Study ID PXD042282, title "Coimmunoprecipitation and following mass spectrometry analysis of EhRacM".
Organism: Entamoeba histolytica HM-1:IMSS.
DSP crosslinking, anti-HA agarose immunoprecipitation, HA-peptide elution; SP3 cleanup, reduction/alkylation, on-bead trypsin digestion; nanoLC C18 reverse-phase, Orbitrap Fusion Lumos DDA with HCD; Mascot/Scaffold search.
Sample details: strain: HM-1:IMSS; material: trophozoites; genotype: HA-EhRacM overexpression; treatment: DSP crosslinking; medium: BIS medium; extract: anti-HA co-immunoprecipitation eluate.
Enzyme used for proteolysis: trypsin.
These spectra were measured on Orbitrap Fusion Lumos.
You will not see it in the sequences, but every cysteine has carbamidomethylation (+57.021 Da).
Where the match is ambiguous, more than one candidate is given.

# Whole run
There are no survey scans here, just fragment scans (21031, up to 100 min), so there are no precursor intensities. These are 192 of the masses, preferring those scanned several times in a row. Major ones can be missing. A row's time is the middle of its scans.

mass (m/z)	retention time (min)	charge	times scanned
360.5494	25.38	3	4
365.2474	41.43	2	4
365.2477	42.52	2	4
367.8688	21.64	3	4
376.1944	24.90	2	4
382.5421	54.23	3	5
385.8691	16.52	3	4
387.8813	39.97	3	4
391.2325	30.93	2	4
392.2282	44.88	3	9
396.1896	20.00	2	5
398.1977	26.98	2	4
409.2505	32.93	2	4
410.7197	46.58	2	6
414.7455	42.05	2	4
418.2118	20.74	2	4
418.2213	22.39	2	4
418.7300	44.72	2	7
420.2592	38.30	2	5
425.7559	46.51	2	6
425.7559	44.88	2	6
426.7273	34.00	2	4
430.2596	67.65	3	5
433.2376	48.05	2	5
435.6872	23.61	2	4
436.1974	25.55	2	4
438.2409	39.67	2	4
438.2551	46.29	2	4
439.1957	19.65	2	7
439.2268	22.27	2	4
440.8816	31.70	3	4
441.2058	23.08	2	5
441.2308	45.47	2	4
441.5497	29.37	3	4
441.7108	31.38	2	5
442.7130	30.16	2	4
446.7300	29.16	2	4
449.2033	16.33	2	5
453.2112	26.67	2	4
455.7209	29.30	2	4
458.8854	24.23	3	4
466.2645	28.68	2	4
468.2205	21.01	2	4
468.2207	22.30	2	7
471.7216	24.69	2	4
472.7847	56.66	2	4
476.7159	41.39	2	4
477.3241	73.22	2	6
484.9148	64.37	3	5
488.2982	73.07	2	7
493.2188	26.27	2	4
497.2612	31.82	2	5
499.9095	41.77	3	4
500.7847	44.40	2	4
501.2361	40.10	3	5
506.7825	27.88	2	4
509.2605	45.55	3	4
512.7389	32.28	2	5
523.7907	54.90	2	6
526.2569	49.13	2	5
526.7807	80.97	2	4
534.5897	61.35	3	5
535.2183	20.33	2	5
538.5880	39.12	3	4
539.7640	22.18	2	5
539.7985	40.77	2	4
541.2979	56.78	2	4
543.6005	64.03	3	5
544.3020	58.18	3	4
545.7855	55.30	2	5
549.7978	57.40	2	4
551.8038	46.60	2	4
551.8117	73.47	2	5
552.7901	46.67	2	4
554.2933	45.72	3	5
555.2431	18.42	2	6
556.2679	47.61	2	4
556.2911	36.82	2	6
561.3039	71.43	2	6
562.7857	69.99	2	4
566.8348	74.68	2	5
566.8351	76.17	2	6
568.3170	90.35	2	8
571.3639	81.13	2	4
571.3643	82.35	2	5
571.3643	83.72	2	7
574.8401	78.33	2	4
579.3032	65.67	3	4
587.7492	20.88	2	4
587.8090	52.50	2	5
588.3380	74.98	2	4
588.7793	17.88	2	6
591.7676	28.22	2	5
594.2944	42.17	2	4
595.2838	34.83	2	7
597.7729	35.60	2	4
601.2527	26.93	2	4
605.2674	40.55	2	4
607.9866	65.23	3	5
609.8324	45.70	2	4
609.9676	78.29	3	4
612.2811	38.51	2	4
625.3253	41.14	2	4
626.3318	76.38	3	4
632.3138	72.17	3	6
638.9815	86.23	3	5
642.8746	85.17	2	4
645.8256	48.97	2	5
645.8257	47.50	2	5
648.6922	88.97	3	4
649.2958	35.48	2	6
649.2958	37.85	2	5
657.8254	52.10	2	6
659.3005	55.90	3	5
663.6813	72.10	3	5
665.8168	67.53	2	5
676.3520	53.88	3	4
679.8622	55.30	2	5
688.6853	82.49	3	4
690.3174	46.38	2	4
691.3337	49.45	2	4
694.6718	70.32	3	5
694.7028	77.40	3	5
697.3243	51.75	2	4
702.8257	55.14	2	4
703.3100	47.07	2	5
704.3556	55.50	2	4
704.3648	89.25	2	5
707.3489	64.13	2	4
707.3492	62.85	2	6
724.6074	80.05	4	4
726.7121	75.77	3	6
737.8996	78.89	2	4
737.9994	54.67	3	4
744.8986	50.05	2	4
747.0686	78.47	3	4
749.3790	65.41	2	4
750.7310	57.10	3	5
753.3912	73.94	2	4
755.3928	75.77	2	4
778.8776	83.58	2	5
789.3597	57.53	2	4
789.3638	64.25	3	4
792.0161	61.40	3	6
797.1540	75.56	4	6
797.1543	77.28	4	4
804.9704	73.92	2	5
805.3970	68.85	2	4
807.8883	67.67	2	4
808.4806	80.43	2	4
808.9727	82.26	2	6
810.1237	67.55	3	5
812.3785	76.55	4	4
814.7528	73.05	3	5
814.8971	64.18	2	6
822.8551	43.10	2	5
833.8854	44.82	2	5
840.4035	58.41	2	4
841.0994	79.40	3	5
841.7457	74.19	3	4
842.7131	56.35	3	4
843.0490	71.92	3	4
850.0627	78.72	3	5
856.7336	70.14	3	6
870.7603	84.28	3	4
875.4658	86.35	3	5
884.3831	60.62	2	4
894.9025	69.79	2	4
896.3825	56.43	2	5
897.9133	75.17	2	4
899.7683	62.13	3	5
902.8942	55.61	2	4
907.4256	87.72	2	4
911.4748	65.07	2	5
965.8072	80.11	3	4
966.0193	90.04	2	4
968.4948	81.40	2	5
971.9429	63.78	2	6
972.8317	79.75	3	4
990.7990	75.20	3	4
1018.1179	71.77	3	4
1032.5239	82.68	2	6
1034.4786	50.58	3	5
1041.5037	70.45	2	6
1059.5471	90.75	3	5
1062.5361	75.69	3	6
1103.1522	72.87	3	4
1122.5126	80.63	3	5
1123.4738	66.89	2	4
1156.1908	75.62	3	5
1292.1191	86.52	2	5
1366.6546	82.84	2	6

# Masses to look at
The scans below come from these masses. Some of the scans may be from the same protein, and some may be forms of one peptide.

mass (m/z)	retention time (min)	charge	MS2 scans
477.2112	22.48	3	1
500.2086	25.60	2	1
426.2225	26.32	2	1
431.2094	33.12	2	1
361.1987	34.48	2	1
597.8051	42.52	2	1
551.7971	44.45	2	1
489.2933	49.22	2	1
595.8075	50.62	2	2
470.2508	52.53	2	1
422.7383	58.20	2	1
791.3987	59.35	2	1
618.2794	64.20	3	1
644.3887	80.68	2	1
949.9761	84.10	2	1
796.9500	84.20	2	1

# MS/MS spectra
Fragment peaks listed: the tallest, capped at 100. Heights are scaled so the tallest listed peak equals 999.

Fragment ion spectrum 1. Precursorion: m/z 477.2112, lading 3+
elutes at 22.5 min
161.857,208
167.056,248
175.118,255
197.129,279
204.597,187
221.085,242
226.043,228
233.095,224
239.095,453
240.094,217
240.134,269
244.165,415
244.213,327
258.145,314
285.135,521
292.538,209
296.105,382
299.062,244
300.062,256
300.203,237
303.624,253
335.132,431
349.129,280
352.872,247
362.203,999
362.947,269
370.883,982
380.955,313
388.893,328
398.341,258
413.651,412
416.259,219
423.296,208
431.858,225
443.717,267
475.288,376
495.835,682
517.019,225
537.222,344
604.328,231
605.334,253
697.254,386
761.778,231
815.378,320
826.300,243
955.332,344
Hits:
- FHHDCEEISQK 0.99
Protein: acetyl-CoA carboxytransferase (EHI_082530, C4M6A4)
Peak labels: 258.145 is y(2)-17, 285.135 is b(2), 349.129 is b(5)^2, 362.203 is y(3), 413.651 is b(6)^2, 475.288 is y(4), 537.222 is b(4), 604.328 is y(5), 697.254 is b(5), 826.300 is b(6), 955.332 is b(7)

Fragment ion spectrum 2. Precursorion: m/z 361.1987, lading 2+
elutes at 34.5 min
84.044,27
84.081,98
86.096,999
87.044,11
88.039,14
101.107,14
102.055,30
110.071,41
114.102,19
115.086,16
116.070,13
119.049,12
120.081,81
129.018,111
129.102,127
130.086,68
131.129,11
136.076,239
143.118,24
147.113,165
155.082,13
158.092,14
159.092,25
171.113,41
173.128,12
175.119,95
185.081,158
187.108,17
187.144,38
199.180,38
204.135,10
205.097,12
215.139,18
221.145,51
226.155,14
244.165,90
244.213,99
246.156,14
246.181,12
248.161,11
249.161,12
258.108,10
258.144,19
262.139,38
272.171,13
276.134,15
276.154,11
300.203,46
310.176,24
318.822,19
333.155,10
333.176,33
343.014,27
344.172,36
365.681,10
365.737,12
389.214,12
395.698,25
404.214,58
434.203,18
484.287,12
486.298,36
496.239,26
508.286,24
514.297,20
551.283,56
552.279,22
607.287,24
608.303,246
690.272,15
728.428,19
Hits:
- IGFAGEK 0.99
Protein: acetyl-CoA carboxytransferase (EHI_082530, C4M6A4)
Peak labels: 84.044 is Imm-E-18, 84.081 is Imm-K-17, 86.096 is Imm-L/I, 101.107 is Imm-K, 102.055 is Imm-E, 120.081 is Imm-F, 129.102 is y(1)-18, 130.086 is y(1)-17, 143.118 is a(2), 147.113 is y(1), 171.113 is b(2), 205.097 is int GF, 258.108 is int AGE, 258.144 is y(2)-18, 276.134 is int GFA, 276.154 is y(2), 333.155 is int GFAG, 333.176 is y(3), 389.214 is b(4), 404.214 is y(4), 551.283 is y(5), 608.303 is y(6)

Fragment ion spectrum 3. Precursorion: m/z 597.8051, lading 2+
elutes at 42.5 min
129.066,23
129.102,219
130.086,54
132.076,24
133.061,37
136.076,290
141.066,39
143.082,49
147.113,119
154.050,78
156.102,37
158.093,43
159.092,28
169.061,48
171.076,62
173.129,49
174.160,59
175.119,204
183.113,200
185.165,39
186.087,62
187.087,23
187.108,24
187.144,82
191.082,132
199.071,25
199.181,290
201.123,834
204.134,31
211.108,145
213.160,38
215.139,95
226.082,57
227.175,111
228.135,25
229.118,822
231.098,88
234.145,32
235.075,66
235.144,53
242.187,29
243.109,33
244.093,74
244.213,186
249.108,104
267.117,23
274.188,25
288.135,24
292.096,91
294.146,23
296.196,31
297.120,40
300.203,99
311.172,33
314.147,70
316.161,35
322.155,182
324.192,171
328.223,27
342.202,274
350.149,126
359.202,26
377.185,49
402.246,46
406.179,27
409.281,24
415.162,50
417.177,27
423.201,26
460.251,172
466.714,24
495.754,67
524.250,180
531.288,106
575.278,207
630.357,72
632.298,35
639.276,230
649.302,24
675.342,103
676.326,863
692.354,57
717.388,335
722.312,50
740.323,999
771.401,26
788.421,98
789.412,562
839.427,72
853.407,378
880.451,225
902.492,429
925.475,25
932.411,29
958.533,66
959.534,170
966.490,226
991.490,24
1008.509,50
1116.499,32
Hits:
- EVLITDTTM[+15.9949]R 0.99
Protein: acetyl-CoA carboxytransferase (EHI_082530, C4M6A4)
Peak labels: 158.093 is y(1)-17, 175.119 is y(1), 201.123 is a(2), 211.108 is b(2)-18, 229.118 is b(2), 322.155 is y(2), 324.192 is b(3)-18, 328.223 is int LIT, 342.202 is b(3), 359.202 is y(3)-64, 406.179 is y(3)-17, 423.201 is y(3), 460.251 is y(4)-64, 524.250 is y(4), 575.278 is y(5)-64, 639.276 is y(5), 676.326 is y(6)-64, 722.312 is y(6)-18, 740.323 is y(6), 789.412 is y(7)-64, 853.407 is y(7), 902.492 is y(8)-64, 966.490 is y(8)

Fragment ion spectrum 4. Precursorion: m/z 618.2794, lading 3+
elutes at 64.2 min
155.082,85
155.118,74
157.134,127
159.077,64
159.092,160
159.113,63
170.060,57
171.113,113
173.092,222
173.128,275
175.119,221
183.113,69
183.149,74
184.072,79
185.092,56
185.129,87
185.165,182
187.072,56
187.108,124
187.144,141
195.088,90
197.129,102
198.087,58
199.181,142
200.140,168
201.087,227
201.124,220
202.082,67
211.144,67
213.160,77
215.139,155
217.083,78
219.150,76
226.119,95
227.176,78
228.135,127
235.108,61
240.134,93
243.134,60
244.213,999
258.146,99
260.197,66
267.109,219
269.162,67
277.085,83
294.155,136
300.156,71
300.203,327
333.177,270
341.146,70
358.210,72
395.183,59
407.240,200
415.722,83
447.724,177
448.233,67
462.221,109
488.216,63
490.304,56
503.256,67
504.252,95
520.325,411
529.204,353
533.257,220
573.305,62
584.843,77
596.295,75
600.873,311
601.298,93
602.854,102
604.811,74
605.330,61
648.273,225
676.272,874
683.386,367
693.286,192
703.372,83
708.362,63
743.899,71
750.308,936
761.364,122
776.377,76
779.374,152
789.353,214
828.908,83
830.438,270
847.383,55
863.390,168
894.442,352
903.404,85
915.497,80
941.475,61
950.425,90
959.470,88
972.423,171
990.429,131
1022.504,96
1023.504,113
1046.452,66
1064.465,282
Hits:
- HEFDFIGGSLGCAEGEK 0.99
Protein: acetyl-CoA carboxytransferase (EHI_082530, C4M6A4)
Peak labels: 184.072 is int GGS-18, 202.082 is int GGS, 228.135 is int IGG, 258.146 is y(2)-18, 267.109 is b(2), 333.177 is y(3), 395.183 is b(6)^2, 462.221 is y(4), 529.204 is b(4), 533.257 is y(5), 648.273 is a(5), 676.272 is b(5), 693.286 is y(6), 750.308 is y(7), 761.364 is a(6), 789.353 is b(6), 863.390 is y(8), 903.404 is b(8), 950.425 is y(9), 972.423 is b(9)-18, 990.429 is b(9), 1046.452 is y(11)-18, 1064.465 is y(11)
Likely interfering peptide: HGVIIYM[+15.9949]EPQDFLM[+15.9949]K [z=3] - 195.088 is b(2), 294.155 is b(3), 407.240 is b(4), 520.325 is b(5), 683.386 is b(6), 894.442 is y(7), 959.470 is b(8)

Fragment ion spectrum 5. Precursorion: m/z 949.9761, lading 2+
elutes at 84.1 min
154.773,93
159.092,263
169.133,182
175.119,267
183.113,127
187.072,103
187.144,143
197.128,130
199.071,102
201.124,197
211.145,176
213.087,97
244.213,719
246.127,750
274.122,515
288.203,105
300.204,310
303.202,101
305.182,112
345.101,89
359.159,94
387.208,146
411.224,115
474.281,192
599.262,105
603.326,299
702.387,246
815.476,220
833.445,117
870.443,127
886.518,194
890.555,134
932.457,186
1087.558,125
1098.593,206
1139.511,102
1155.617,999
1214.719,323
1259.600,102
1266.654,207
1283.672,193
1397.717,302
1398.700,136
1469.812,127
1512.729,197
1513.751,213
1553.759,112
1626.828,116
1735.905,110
Hits:
- CILDNQGPDALVEWIR 0.99
Protein: acetyl-CoA carboxytransferase (EHI_082530, C4M6A4)
Peak labels: 159.092 is Imm-W, 175.119 is y(1), 187.072 is int DA, 213.087 is int PD, 246.127 is a(2), 274.122 is b(2), 288.203 is y(2), 387.208 is b(3), 474.281 is y(3), 603.326 is y(4), 702.387 is y(5), 815.476 is y(6), 886.518 is y(7), 1098.593 is y(9), 1155.617 is y(10), 1266.654 is y(11)-17, 1283.672 is y(11), 1397.717 is y(12)

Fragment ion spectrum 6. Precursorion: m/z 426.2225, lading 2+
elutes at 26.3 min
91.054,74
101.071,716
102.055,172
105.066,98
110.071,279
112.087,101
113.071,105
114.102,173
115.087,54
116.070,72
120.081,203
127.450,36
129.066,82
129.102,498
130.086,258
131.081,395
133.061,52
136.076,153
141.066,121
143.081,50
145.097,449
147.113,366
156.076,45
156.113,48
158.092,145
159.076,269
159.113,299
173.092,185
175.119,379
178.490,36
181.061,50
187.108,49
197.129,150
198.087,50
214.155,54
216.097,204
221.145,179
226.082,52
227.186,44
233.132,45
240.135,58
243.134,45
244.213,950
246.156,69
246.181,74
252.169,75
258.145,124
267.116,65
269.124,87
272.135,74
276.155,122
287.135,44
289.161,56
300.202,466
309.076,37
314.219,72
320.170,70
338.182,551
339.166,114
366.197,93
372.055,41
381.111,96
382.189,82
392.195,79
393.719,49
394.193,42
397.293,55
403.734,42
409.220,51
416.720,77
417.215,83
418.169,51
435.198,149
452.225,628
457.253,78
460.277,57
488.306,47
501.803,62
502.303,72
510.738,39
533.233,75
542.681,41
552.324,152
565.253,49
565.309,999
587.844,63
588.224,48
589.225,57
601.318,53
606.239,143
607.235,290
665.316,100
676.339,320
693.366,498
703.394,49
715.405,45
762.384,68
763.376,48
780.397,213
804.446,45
Hits:
- ASQINYR 0.99
Protein: acetyl-CoA carboxytransferase (EHI_082530, C4M6A4)
Peak labels: 101.071 is Imm-Q, 112.087 is Imm-R-17, 131.081 is a(2), 136.076 is Imm-Y, 141.066 is b(2)-18, 158.092 is y(1)-17, 159.076 is b(2), 175.119 is y(1), 269.124 is b(3)-18, 287.135 is b(3), 320.170 is y(2)-18, 338.182 is y(2), 382.189 is y(6)-17^2, 417.215 is precursor-18^2, 435.198 is y(3)-17, 452.225 is y(3), 565.309 is y(4), 676.339 is y(5)-17, 693.366 is y(5), 762.384 is y(6)-18, 763.376 is y(6)-17, 780.397 is y(6)

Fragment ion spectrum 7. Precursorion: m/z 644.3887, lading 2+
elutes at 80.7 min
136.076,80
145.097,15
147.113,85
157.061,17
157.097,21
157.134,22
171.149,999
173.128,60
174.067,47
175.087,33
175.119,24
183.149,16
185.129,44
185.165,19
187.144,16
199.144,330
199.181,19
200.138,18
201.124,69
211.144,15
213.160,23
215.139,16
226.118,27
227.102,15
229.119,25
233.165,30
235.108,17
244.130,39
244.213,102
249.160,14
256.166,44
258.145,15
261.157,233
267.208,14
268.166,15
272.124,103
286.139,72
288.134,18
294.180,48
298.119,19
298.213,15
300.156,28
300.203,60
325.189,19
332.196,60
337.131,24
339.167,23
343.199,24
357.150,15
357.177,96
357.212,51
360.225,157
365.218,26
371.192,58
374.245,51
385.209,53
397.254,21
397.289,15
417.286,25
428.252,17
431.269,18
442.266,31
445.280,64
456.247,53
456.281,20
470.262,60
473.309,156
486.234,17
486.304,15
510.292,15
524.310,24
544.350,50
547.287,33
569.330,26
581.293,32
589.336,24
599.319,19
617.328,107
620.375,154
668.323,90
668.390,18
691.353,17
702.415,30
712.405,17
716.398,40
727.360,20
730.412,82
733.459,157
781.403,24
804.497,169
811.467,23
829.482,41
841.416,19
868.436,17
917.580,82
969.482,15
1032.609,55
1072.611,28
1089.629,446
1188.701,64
Hits:
- VVGDLALFLVNK 0.99
Protein: acetyl-CoA carboxytransferase (EHI_082530, C4M6A4)
Peak labels: 147.113 is y(1), 157.097 is int VG, 157.134 is int LA-28, 171.149 is a(2), 185.129 is int LA, 185.165 is int LV-28, 199.144 is b(2), 201.124 is int DL-28, 213.160 is int LV, 229.119 is int DL, 244.130 is y(2)-17, 256.166 is b(3), 261.157 is y(2), 272.124 is int VGD, 286.139 is int GDL, 298.213 is int LAL, 300.156 is int DLA, 332.196 is int ALF, 343.199 is y(3)-17, 357.177 is int GDLA, 360.225 is y(3), 371.192 is b(4), 374.245 is int LFL, 385.209 is int VGDL, 445.280 is int LALF, 456.281 is y(4)-17, 473.309 is y(4), 620.375 is y(5), 733.459 is y(6), 804.497 is y(7), 917.580 is y(8), 1032.609 is y(9), 1072.611 is y(10)-17, 1089.629 is y(10), 1188.701 is y(11)

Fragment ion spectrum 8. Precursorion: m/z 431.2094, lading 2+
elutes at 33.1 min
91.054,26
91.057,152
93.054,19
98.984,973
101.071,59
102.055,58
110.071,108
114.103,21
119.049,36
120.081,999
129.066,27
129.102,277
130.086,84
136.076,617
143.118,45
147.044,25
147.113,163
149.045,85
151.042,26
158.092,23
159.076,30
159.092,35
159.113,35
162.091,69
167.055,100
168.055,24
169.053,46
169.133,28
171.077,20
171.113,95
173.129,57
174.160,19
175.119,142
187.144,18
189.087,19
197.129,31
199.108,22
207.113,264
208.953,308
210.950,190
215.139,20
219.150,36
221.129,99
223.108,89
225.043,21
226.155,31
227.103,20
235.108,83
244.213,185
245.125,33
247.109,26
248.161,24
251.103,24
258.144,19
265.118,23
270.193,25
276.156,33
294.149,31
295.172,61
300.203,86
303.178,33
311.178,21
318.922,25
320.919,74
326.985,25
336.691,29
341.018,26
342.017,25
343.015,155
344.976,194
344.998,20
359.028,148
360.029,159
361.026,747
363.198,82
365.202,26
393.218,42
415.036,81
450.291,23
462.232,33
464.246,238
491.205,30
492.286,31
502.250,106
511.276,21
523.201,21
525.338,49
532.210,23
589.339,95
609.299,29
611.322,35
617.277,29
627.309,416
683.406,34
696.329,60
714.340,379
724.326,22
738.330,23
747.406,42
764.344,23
Hits:
- FSYTTSR 0.99
Protein: acetyl-CoA carboxytransferase (EHI_082530, C4M6A4)
Peak labels: 120.081 is Imm-F, 136.076 is Imm-Y, 158.092 is y(1)-17, 175.119 is y(1), 207.113 is a(2), 235.108 is b(2), 245.125 is y(2)-17, 363.198 is y(3), 464.246 is y(4), 609.299 is y(5)-18, 627.309 is y(5), 696.329 is y(6)-18, 714.340 is y(6)
Likely interfering peptide: IGTPVVM[+15.9949]K [z=2] - 147.113 is y(1), 171.113 is b(2), 294.149 is y(2), 393.218 is y(3), 492.286 is y(4), 589.339 is y(5), 747.406 is y(7)

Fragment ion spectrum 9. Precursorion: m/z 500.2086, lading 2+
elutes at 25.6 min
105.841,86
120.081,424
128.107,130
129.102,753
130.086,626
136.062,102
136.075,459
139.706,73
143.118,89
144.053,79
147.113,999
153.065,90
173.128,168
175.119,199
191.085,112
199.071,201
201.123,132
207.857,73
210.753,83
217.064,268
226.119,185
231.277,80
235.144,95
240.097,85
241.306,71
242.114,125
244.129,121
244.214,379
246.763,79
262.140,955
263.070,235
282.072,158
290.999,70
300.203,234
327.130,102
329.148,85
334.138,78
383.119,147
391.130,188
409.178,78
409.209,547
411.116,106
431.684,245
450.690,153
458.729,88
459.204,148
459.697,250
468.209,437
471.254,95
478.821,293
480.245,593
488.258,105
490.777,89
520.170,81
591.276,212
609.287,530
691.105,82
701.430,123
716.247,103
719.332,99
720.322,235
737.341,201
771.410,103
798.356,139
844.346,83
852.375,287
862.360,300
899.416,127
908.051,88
Hits:
- M[+15.9949]DQEAFDK 0.99
Protein: acetyl-CoA carboxytransferase (EHI_082530, C4M6A4)
Peak labels: 120.081 is Imm-F, 129.102 is y(1)-18, 130.086 is y(1)-17, 147.113 is y(1), 199.071 is b(2)-64, 244.129 is y(2)-18, 262.140 is y(2), 263.070 is b(2), 327.130 is b(3)-64, 329.148 is int QEA, 334.138 is int AFD, 391.130 is b(3), 409.209 is y(3), 468.209 is precursor-64^2, 480.245 is y(4), 520.170 is b(4), 591.276 is y(5)-18, 609.287 is y(5), 719.332 is y(6)-18, 720.322 is y(6)-17, 737.341 is y(6), 852.375 is y(7)

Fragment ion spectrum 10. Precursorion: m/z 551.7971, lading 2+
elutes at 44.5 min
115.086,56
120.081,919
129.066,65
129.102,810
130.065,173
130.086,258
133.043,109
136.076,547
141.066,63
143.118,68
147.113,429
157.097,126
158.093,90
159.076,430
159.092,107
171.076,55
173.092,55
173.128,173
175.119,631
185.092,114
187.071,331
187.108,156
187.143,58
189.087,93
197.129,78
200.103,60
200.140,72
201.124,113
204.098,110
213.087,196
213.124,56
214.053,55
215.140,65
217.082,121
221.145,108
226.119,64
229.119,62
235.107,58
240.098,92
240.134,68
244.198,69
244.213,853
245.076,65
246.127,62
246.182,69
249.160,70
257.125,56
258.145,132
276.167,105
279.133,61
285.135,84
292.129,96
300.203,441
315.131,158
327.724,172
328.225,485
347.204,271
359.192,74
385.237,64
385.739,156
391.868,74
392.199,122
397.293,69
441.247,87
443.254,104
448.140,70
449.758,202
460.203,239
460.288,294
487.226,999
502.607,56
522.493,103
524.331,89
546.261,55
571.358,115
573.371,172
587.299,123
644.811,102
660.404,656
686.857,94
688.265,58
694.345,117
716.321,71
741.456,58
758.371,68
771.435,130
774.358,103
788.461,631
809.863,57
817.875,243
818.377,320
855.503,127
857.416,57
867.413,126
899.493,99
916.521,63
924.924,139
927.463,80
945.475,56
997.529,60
Hits:
- DAQQSLLATR 0.99
Protein: acetyl-CoA carboxytransferase (EHI_082530, C4M6A4)
Peak labels: 158.093 is y(1)-17, 159.076 is a(2), 175.119 is y(1), 187.071 is b(2), 276.167 is y(2), 315.131 is b(3), 347.204 is y(3), 449.758 is y(8)-18^2, 460.288 is y(4), 573.371 is y(5), 660.404 is y(6), 771.435 is y(7)-17, 788.461 is y(7), 899.493 is y(8)-17, 916.521 is y(8)

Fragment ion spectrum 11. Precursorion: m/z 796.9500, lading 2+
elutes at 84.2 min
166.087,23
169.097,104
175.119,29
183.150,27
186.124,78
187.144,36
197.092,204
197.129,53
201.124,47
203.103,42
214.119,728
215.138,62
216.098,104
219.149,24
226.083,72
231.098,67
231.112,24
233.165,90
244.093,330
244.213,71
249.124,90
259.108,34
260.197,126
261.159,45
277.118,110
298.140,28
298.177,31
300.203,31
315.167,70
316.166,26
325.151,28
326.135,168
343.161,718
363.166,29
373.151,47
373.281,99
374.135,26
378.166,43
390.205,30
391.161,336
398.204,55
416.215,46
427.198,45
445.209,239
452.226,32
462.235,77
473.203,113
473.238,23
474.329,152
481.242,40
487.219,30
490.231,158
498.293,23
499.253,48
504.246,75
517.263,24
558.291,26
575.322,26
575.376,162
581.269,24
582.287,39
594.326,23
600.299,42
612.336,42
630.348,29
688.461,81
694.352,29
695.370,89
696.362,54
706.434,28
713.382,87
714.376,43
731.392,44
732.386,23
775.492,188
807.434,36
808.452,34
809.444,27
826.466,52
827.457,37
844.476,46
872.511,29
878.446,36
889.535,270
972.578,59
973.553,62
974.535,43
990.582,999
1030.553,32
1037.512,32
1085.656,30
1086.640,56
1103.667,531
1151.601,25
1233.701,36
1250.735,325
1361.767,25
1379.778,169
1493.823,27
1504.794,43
Hits:
- VNEFITNSLTTLLK 0.99
Protein: acetyl-CoA carboxytransferase (EHI_082530, C4M6A4)
Peak labels: 186.124 is a(2), 187.144 is int IT-28, 197.092 is b(2)-17, 197.129 is int IT-18, 201.124 is int SL, 203.103 is int TT, 214.119 is b(2), 215.138 is int IT, 216.098 is int TN, 226.083 is int NE-18, 233.165 is int FI-28, 244.093 is int NE, 249.124 is int EF-28, 259.108 is int EF-18, 260.197 is y(2), 261.159 is int FI, 277.118 is int EF, 315.167 is a(3), 325.151 is b(3)-18, 326.135 is b(3)-17, 343.161 is b(3), 373.151 is int NEF-18, 373.281 is y(3), 390.205 is int EFI, 391.161 is int NEF, 416.215 is int ITNS, 462.235 is a(4), 473.203 is b(4)-17, 474.329 is y(4), 490.231 is b(4), 504.246 is int NEFI, 575.376 is y(5), 688.461 is y(6), 775.492 is y(7), 872.511 is y(8)-17, 889.535 is y(8), 972.578 is y(9)-18, 973.553 is y(9)-17, 990.582 is y(9), 1085.656 is y(10)-18, 1086.640 is y(10)-17, 1103.667 is y(10), 1233.701 is y(11)-17, 1250.735 is y(11), 1361.767 is y(12)-18, 1379.778 is y(12), 1493.823 is y(13)
Likely interfering peptide: TEFLM[+15.9949]M[+15.9949]LLENYR [z=2] - 175.119 is y(1), 231.098 is b(2), 378.166 is b(3), 452.226 is y(3), 581.269 is y(4), 694.352 is y(5), 807.434 is y(6)

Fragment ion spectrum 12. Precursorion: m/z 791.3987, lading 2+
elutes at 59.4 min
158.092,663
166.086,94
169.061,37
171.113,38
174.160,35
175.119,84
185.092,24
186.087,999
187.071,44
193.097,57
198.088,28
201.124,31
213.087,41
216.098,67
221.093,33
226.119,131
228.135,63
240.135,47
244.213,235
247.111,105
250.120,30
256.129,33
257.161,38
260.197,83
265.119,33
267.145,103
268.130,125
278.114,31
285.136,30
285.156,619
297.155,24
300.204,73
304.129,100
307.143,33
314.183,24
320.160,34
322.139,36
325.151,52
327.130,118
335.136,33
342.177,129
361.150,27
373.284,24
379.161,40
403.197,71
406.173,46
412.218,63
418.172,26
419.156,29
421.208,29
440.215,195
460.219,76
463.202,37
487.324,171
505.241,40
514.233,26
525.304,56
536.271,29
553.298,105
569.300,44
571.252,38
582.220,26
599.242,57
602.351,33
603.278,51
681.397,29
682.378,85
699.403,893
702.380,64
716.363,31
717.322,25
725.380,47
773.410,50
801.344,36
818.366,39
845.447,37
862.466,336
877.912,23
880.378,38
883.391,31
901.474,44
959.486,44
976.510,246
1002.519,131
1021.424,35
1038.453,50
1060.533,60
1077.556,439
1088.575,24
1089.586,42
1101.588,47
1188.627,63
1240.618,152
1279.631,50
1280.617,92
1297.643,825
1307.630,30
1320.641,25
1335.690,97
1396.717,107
Hits:
- NAVGYTNYPDNLIK 0.99
Protein: acetyl-CoA carboxytransferase (EHI_082530, C4M6A4)
Peak labels: 158.092 is a(2), 169.061 is b(2)-17, 171.113 is int AV, 185.092 is int PD-28, 186.087 is b(2), 193.097 is int GY-28, 198.088 is int TN-18, 213.087 is int PD, 216.098 is int TN, 221.093 is int GY, 228.135 is int NL, 250.120 is int NY-28, 257.161 is a(3), 260.197 is y(2), 265.119 is int YT, 267.145 is b(3)-18, 268.130 is b(3)-17, 278.114 is int NY, 285.156 is b(3), 304.129 is int GYT-18, 314.183 is a(4), 320.160 is int VGY, 322.139 is int GYT, 325.151 is b(4)-17, 327.130 is int PDN, 342.177 is b(4), 361.150 is int YTN-18, 373.284 is y(3), 379.161 is int YTN, 421.208 is int VGYT, 440.215 is int PDNL, 487.324 is y(4), 505.241 is b(5), 553.298 is int PDNLI, 602.351 is y(5), 681.397 is y(6)-18, 682.378 is y(6)-17, 699.403 is y(6), 845.447 is y(7)-17, 862.466 is y(7), 883.391 is b(8), 959.486 is y(8)-17, 976.510 is y(8), 1060.533 is y(9)-17, 1077.556 is y(9), 1240.618 is y(10), 1279.631 is y(11)-18, 1280.617 is y(11)-17, 1297.643 is y(11), 1396.717 is y(12)

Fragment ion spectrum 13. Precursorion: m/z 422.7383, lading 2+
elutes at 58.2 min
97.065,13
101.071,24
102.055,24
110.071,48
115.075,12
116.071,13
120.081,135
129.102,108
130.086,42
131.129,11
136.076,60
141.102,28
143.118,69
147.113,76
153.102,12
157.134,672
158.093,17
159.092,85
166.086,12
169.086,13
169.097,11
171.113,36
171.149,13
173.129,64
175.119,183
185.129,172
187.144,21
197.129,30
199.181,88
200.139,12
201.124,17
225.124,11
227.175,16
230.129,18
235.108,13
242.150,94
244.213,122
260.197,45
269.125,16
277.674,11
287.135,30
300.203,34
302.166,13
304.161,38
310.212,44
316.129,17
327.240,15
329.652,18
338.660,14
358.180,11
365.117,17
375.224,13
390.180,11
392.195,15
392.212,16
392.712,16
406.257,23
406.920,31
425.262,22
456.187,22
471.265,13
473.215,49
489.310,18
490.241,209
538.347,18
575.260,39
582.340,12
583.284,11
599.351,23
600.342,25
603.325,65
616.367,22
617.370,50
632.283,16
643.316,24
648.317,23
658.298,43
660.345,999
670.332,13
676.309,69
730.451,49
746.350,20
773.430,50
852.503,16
Hits:
- ALGLWER 0.99
Protein: acetyl-CoA carboxytransferase (EHI_082530, C4M6A4)
Peak labels: 102.055 is Imm-E, 143.118 is int LG-28, 157.134 is a(2), 158.093 is y(1)-17, 159.092 is Imm-W, 171.113 is int LG, 175.119 is y(1), 185.129 is b(2), 242.150 is b(3), 287.135 is y(2)-17, 302.166 is y(4)^2, 304.161 is y(2), 316.129 is int WE, 473.215 is y(3)-17, 490.241 is y(3), 603.325 is y(4), 643.316 is y(5)-17, 660.345 is y(5), 773.430 is y(6)

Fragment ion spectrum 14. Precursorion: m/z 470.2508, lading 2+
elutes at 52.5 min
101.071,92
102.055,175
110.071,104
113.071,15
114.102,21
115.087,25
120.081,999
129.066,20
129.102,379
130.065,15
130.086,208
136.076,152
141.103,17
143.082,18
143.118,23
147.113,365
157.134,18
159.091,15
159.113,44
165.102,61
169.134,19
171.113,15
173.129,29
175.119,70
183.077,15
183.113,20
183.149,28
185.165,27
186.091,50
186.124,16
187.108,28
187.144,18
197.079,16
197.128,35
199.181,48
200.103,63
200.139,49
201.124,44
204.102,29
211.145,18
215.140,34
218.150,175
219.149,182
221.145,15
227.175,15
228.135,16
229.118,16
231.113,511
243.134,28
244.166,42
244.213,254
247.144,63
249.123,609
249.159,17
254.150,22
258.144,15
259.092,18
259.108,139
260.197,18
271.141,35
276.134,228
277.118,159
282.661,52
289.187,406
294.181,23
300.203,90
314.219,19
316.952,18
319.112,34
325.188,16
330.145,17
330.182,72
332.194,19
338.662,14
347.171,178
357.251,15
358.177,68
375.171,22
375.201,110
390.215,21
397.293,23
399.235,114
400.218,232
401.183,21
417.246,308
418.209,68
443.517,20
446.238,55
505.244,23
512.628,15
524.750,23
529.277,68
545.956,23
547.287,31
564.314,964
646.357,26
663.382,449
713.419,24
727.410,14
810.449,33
Hits:
- EFVFQAAK 0.99
Protein: acetyl-CoA carboxytransferase (EHI_082530, C4M6A4)
Peak labels: 101.071 is Imm-Q, 102.055 is a(1), 115.087 is int AA-28, 120.081 is Imm-F, 129.102 is y(1)-18, 130.086 is y(1)-17, 143.082 is int AA, 147.113 is y(1), 200.103 is int QA, 200.139 is y(2)-18, 201.124 is y(2)-17, 218.150 is y(2), 219.149 is int FV-28, 247.144 is int FV, 249.123 is a(2), 259.108 is b(2)-18, 271.141 is int QAA, 276.134 is int FQ, 277.118 is b(2), 282.661 is y(5)^2, 289.187 is y(3), 332.194 is y(6)^2, 347.171 is int FQA, 358.177 is b(3)-18, 375.201 is int VFQ, 399.235 is y(4)-18, 400.218 is y(4)-17, 417.246 is y(4), 418.209 is int FQAA, 446.238 is int VFQA, 505.244 is b(4)-18, 547.287 is y(5)-17, 564.314 is y(5), 646.357 is y(6)-17, 663.382 is y(6), 810.449 is y(7)

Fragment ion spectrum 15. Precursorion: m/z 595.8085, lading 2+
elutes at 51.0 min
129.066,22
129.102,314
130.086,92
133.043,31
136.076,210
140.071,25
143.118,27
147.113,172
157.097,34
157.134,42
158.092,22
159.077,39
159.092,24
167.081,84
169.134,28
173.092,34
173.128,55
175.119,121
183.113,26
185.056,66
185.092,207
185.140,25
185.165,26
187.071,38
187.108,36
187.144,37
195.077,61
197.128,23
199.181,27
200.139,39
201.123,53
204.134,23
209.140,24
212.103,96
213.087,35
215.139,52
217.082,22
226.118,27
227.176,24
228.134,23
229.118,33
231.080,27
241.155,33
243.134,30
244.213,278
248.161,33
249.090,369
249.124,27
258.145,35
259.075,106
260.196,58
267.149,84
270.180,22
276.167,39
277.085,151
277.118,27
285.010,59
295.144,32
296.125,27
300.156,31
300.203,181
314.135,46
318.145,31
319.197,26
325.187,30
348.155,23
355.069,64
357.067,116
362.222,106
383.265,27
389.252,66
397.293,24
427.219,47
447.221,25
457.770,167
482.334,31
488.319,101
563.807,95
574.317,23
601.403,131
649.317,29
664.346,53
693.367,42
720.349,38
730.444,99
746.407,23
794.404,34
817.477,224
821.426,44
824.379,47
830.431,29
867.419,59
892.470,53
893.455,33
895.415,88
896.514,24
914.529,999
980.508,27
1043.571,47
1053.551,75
Hits:
- M[+15.9949]EPSELVLTR 0.99
Protein: acetyl-CoA carboxytransferase (EHI_082530, C4M6A4)
Peak labels: 158.092 is y(1)-17, 175.119 is y(1), 213.087 is b(2)-64, 249.090 is a(2), 259.075 is b(2)-18, 276.167 is y(2), 277.085 is b(2), 296.125 is int EPS-18, 314.135 is int EPS, 389.252 is y(3), 427.219 is int PSEL, 457.770 is y(8)^2, 488.319 is y(4), 563.807 is precursor-64^2, 601.403 is y(5), 730.444 is y(6), 817.477 is y(7), 896.514 is y(8)-18, 914.529 is y(8), 1043.571 is y(9)

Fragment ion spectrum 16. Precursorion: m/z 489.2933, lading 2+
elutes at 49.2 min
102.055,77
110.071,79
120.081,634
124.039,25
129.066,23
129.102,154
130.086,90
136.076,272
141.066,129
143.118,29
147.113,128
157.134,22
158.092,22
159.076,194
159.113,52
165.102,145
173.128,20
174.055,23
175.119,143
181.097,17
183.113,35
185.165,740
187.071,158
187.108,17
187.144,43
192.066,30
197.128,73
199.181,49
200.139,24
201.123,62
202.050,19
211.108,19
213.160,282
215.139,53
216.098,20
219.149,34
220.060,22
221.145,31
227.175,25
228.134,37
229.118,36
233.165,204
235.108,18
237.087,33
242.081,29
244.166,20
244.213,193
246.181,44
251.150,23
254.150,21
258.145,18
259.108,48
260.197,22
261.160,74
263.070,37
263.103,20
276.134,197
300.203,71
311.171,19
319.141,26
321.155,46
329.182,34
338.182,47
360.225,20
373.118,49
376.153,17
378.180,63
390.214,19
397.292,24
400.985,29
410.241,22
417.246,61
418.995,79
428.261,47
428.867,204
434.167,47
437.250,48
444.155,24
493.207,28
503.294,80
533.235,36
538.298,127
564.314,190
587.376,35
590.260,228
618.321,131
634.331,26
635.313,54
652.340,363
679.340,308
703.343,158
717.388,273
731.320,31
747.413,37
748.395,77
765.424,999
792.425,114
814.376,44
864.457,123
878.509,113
Hits:
- VILNTVYR 0.99
Protein: acetyl-CoA carboxytransferase (EHI_082530, C4M6A4)
Peak labels: 136.076 is Imm-Y, 158.092 is y(1)-17, 175.119 is y(1), 185.165 is a(2), 213.160 is b(2), 311.171 is int LNT-18, 321.155 is y(2)-17, 329.182 is int LNT, 338.182 is y(2), 437.250 is y(3), 538.298 is y(4), 634.331 is y(5)-18, 635.313 is y(5)-17, 652.340 is y(5), 747.413 is y(6)-18, 748.395 is y(6)-17, 765.424 is y(6), 878.509 is y(7)
Likely interfering peptide: GEIDFGNVK [z=2] - 147.113 is y(1), 187.071 is b(2), 246.181 is y(2), 360.225 is y(3), 417.246 is y(4), 564.314 is y(5), 679.340 is y(6), 792.425 is y(7)

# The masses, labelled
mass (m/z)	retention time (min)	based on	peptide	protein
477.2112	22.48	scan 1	FHHDCEEISQK	acetyl-CoA carboxytransferase (C4M6A4)
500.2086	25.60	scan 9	M[+15.9949]DQEAFDK	acetyl-CoA carboxytransferase (C4M6A4)
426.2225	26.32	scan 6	ASQINYR	acetyl-CoA carboxytransferase (C4M6A4)
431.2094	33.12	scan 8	FSYTTSR	acetyl-CoA carboxytransferase (C4M6A4)
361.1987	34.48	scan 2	IGFAGEK	acetyl-CoA carboxytransferase (C4M6A4)
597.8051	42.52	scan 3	EVLITDTTM[+15.9949]R	acetyl-CoA carboxytransferase (C4M6A4)
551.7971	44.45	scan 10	DAQQSLLATR	acetyl-CoA carboxytransferase (C4M6A4)
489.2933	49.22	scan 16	VILNTVYR	acetyl-CoA carboxytransferase (C4M6A4)
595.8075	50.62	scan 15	M[+15.9949]EPSELVLTR	acetyl-CoA carboxytransferase (C4M6A4)
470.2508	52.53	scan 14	EFVFQAAK	acetyl-CoA carboxytransferase (C4M6A4)
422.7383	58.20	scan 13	ALGLWER	acetyl-CoA carboxytransferase (C4M6A4)
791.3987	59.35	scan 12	NAVGYTNYPDNLIK	acetyl-CoA carboxytransferase (C4M6A4)
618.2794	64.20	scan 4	HEFDFIGGSLGCAEGEK	acetyl-CoA carboxytransferase (C4M6A4)
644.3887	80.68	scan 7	VVGDLALFLVNK	acetyl-CoA carboxytransferase (C4M6A4)
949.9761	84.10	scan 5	CILDNQGPDALVEWIR	acetyl-CoA carboxytransferase (C4M6A4)
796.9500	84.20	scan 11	VNEFITNSLTTLLK	acetyl-CoA carboxytransferase (C4M6A4)

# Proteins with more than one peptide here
- Scans 1, 2, 3, 4, 5, 6, 7, 8, 9, 10, 11, 12, 13, 14, 15 and 16: 16 peptides of acetyl-CoA carboxytransferase (EHI_082530, C4M6A4). These scans cover residues 60-76, 160-182, 245-251, 433-443, 479-502, 605-620, 624-643, 709-730, 884-890, 939-945 and 972-983 of its 1244 residues.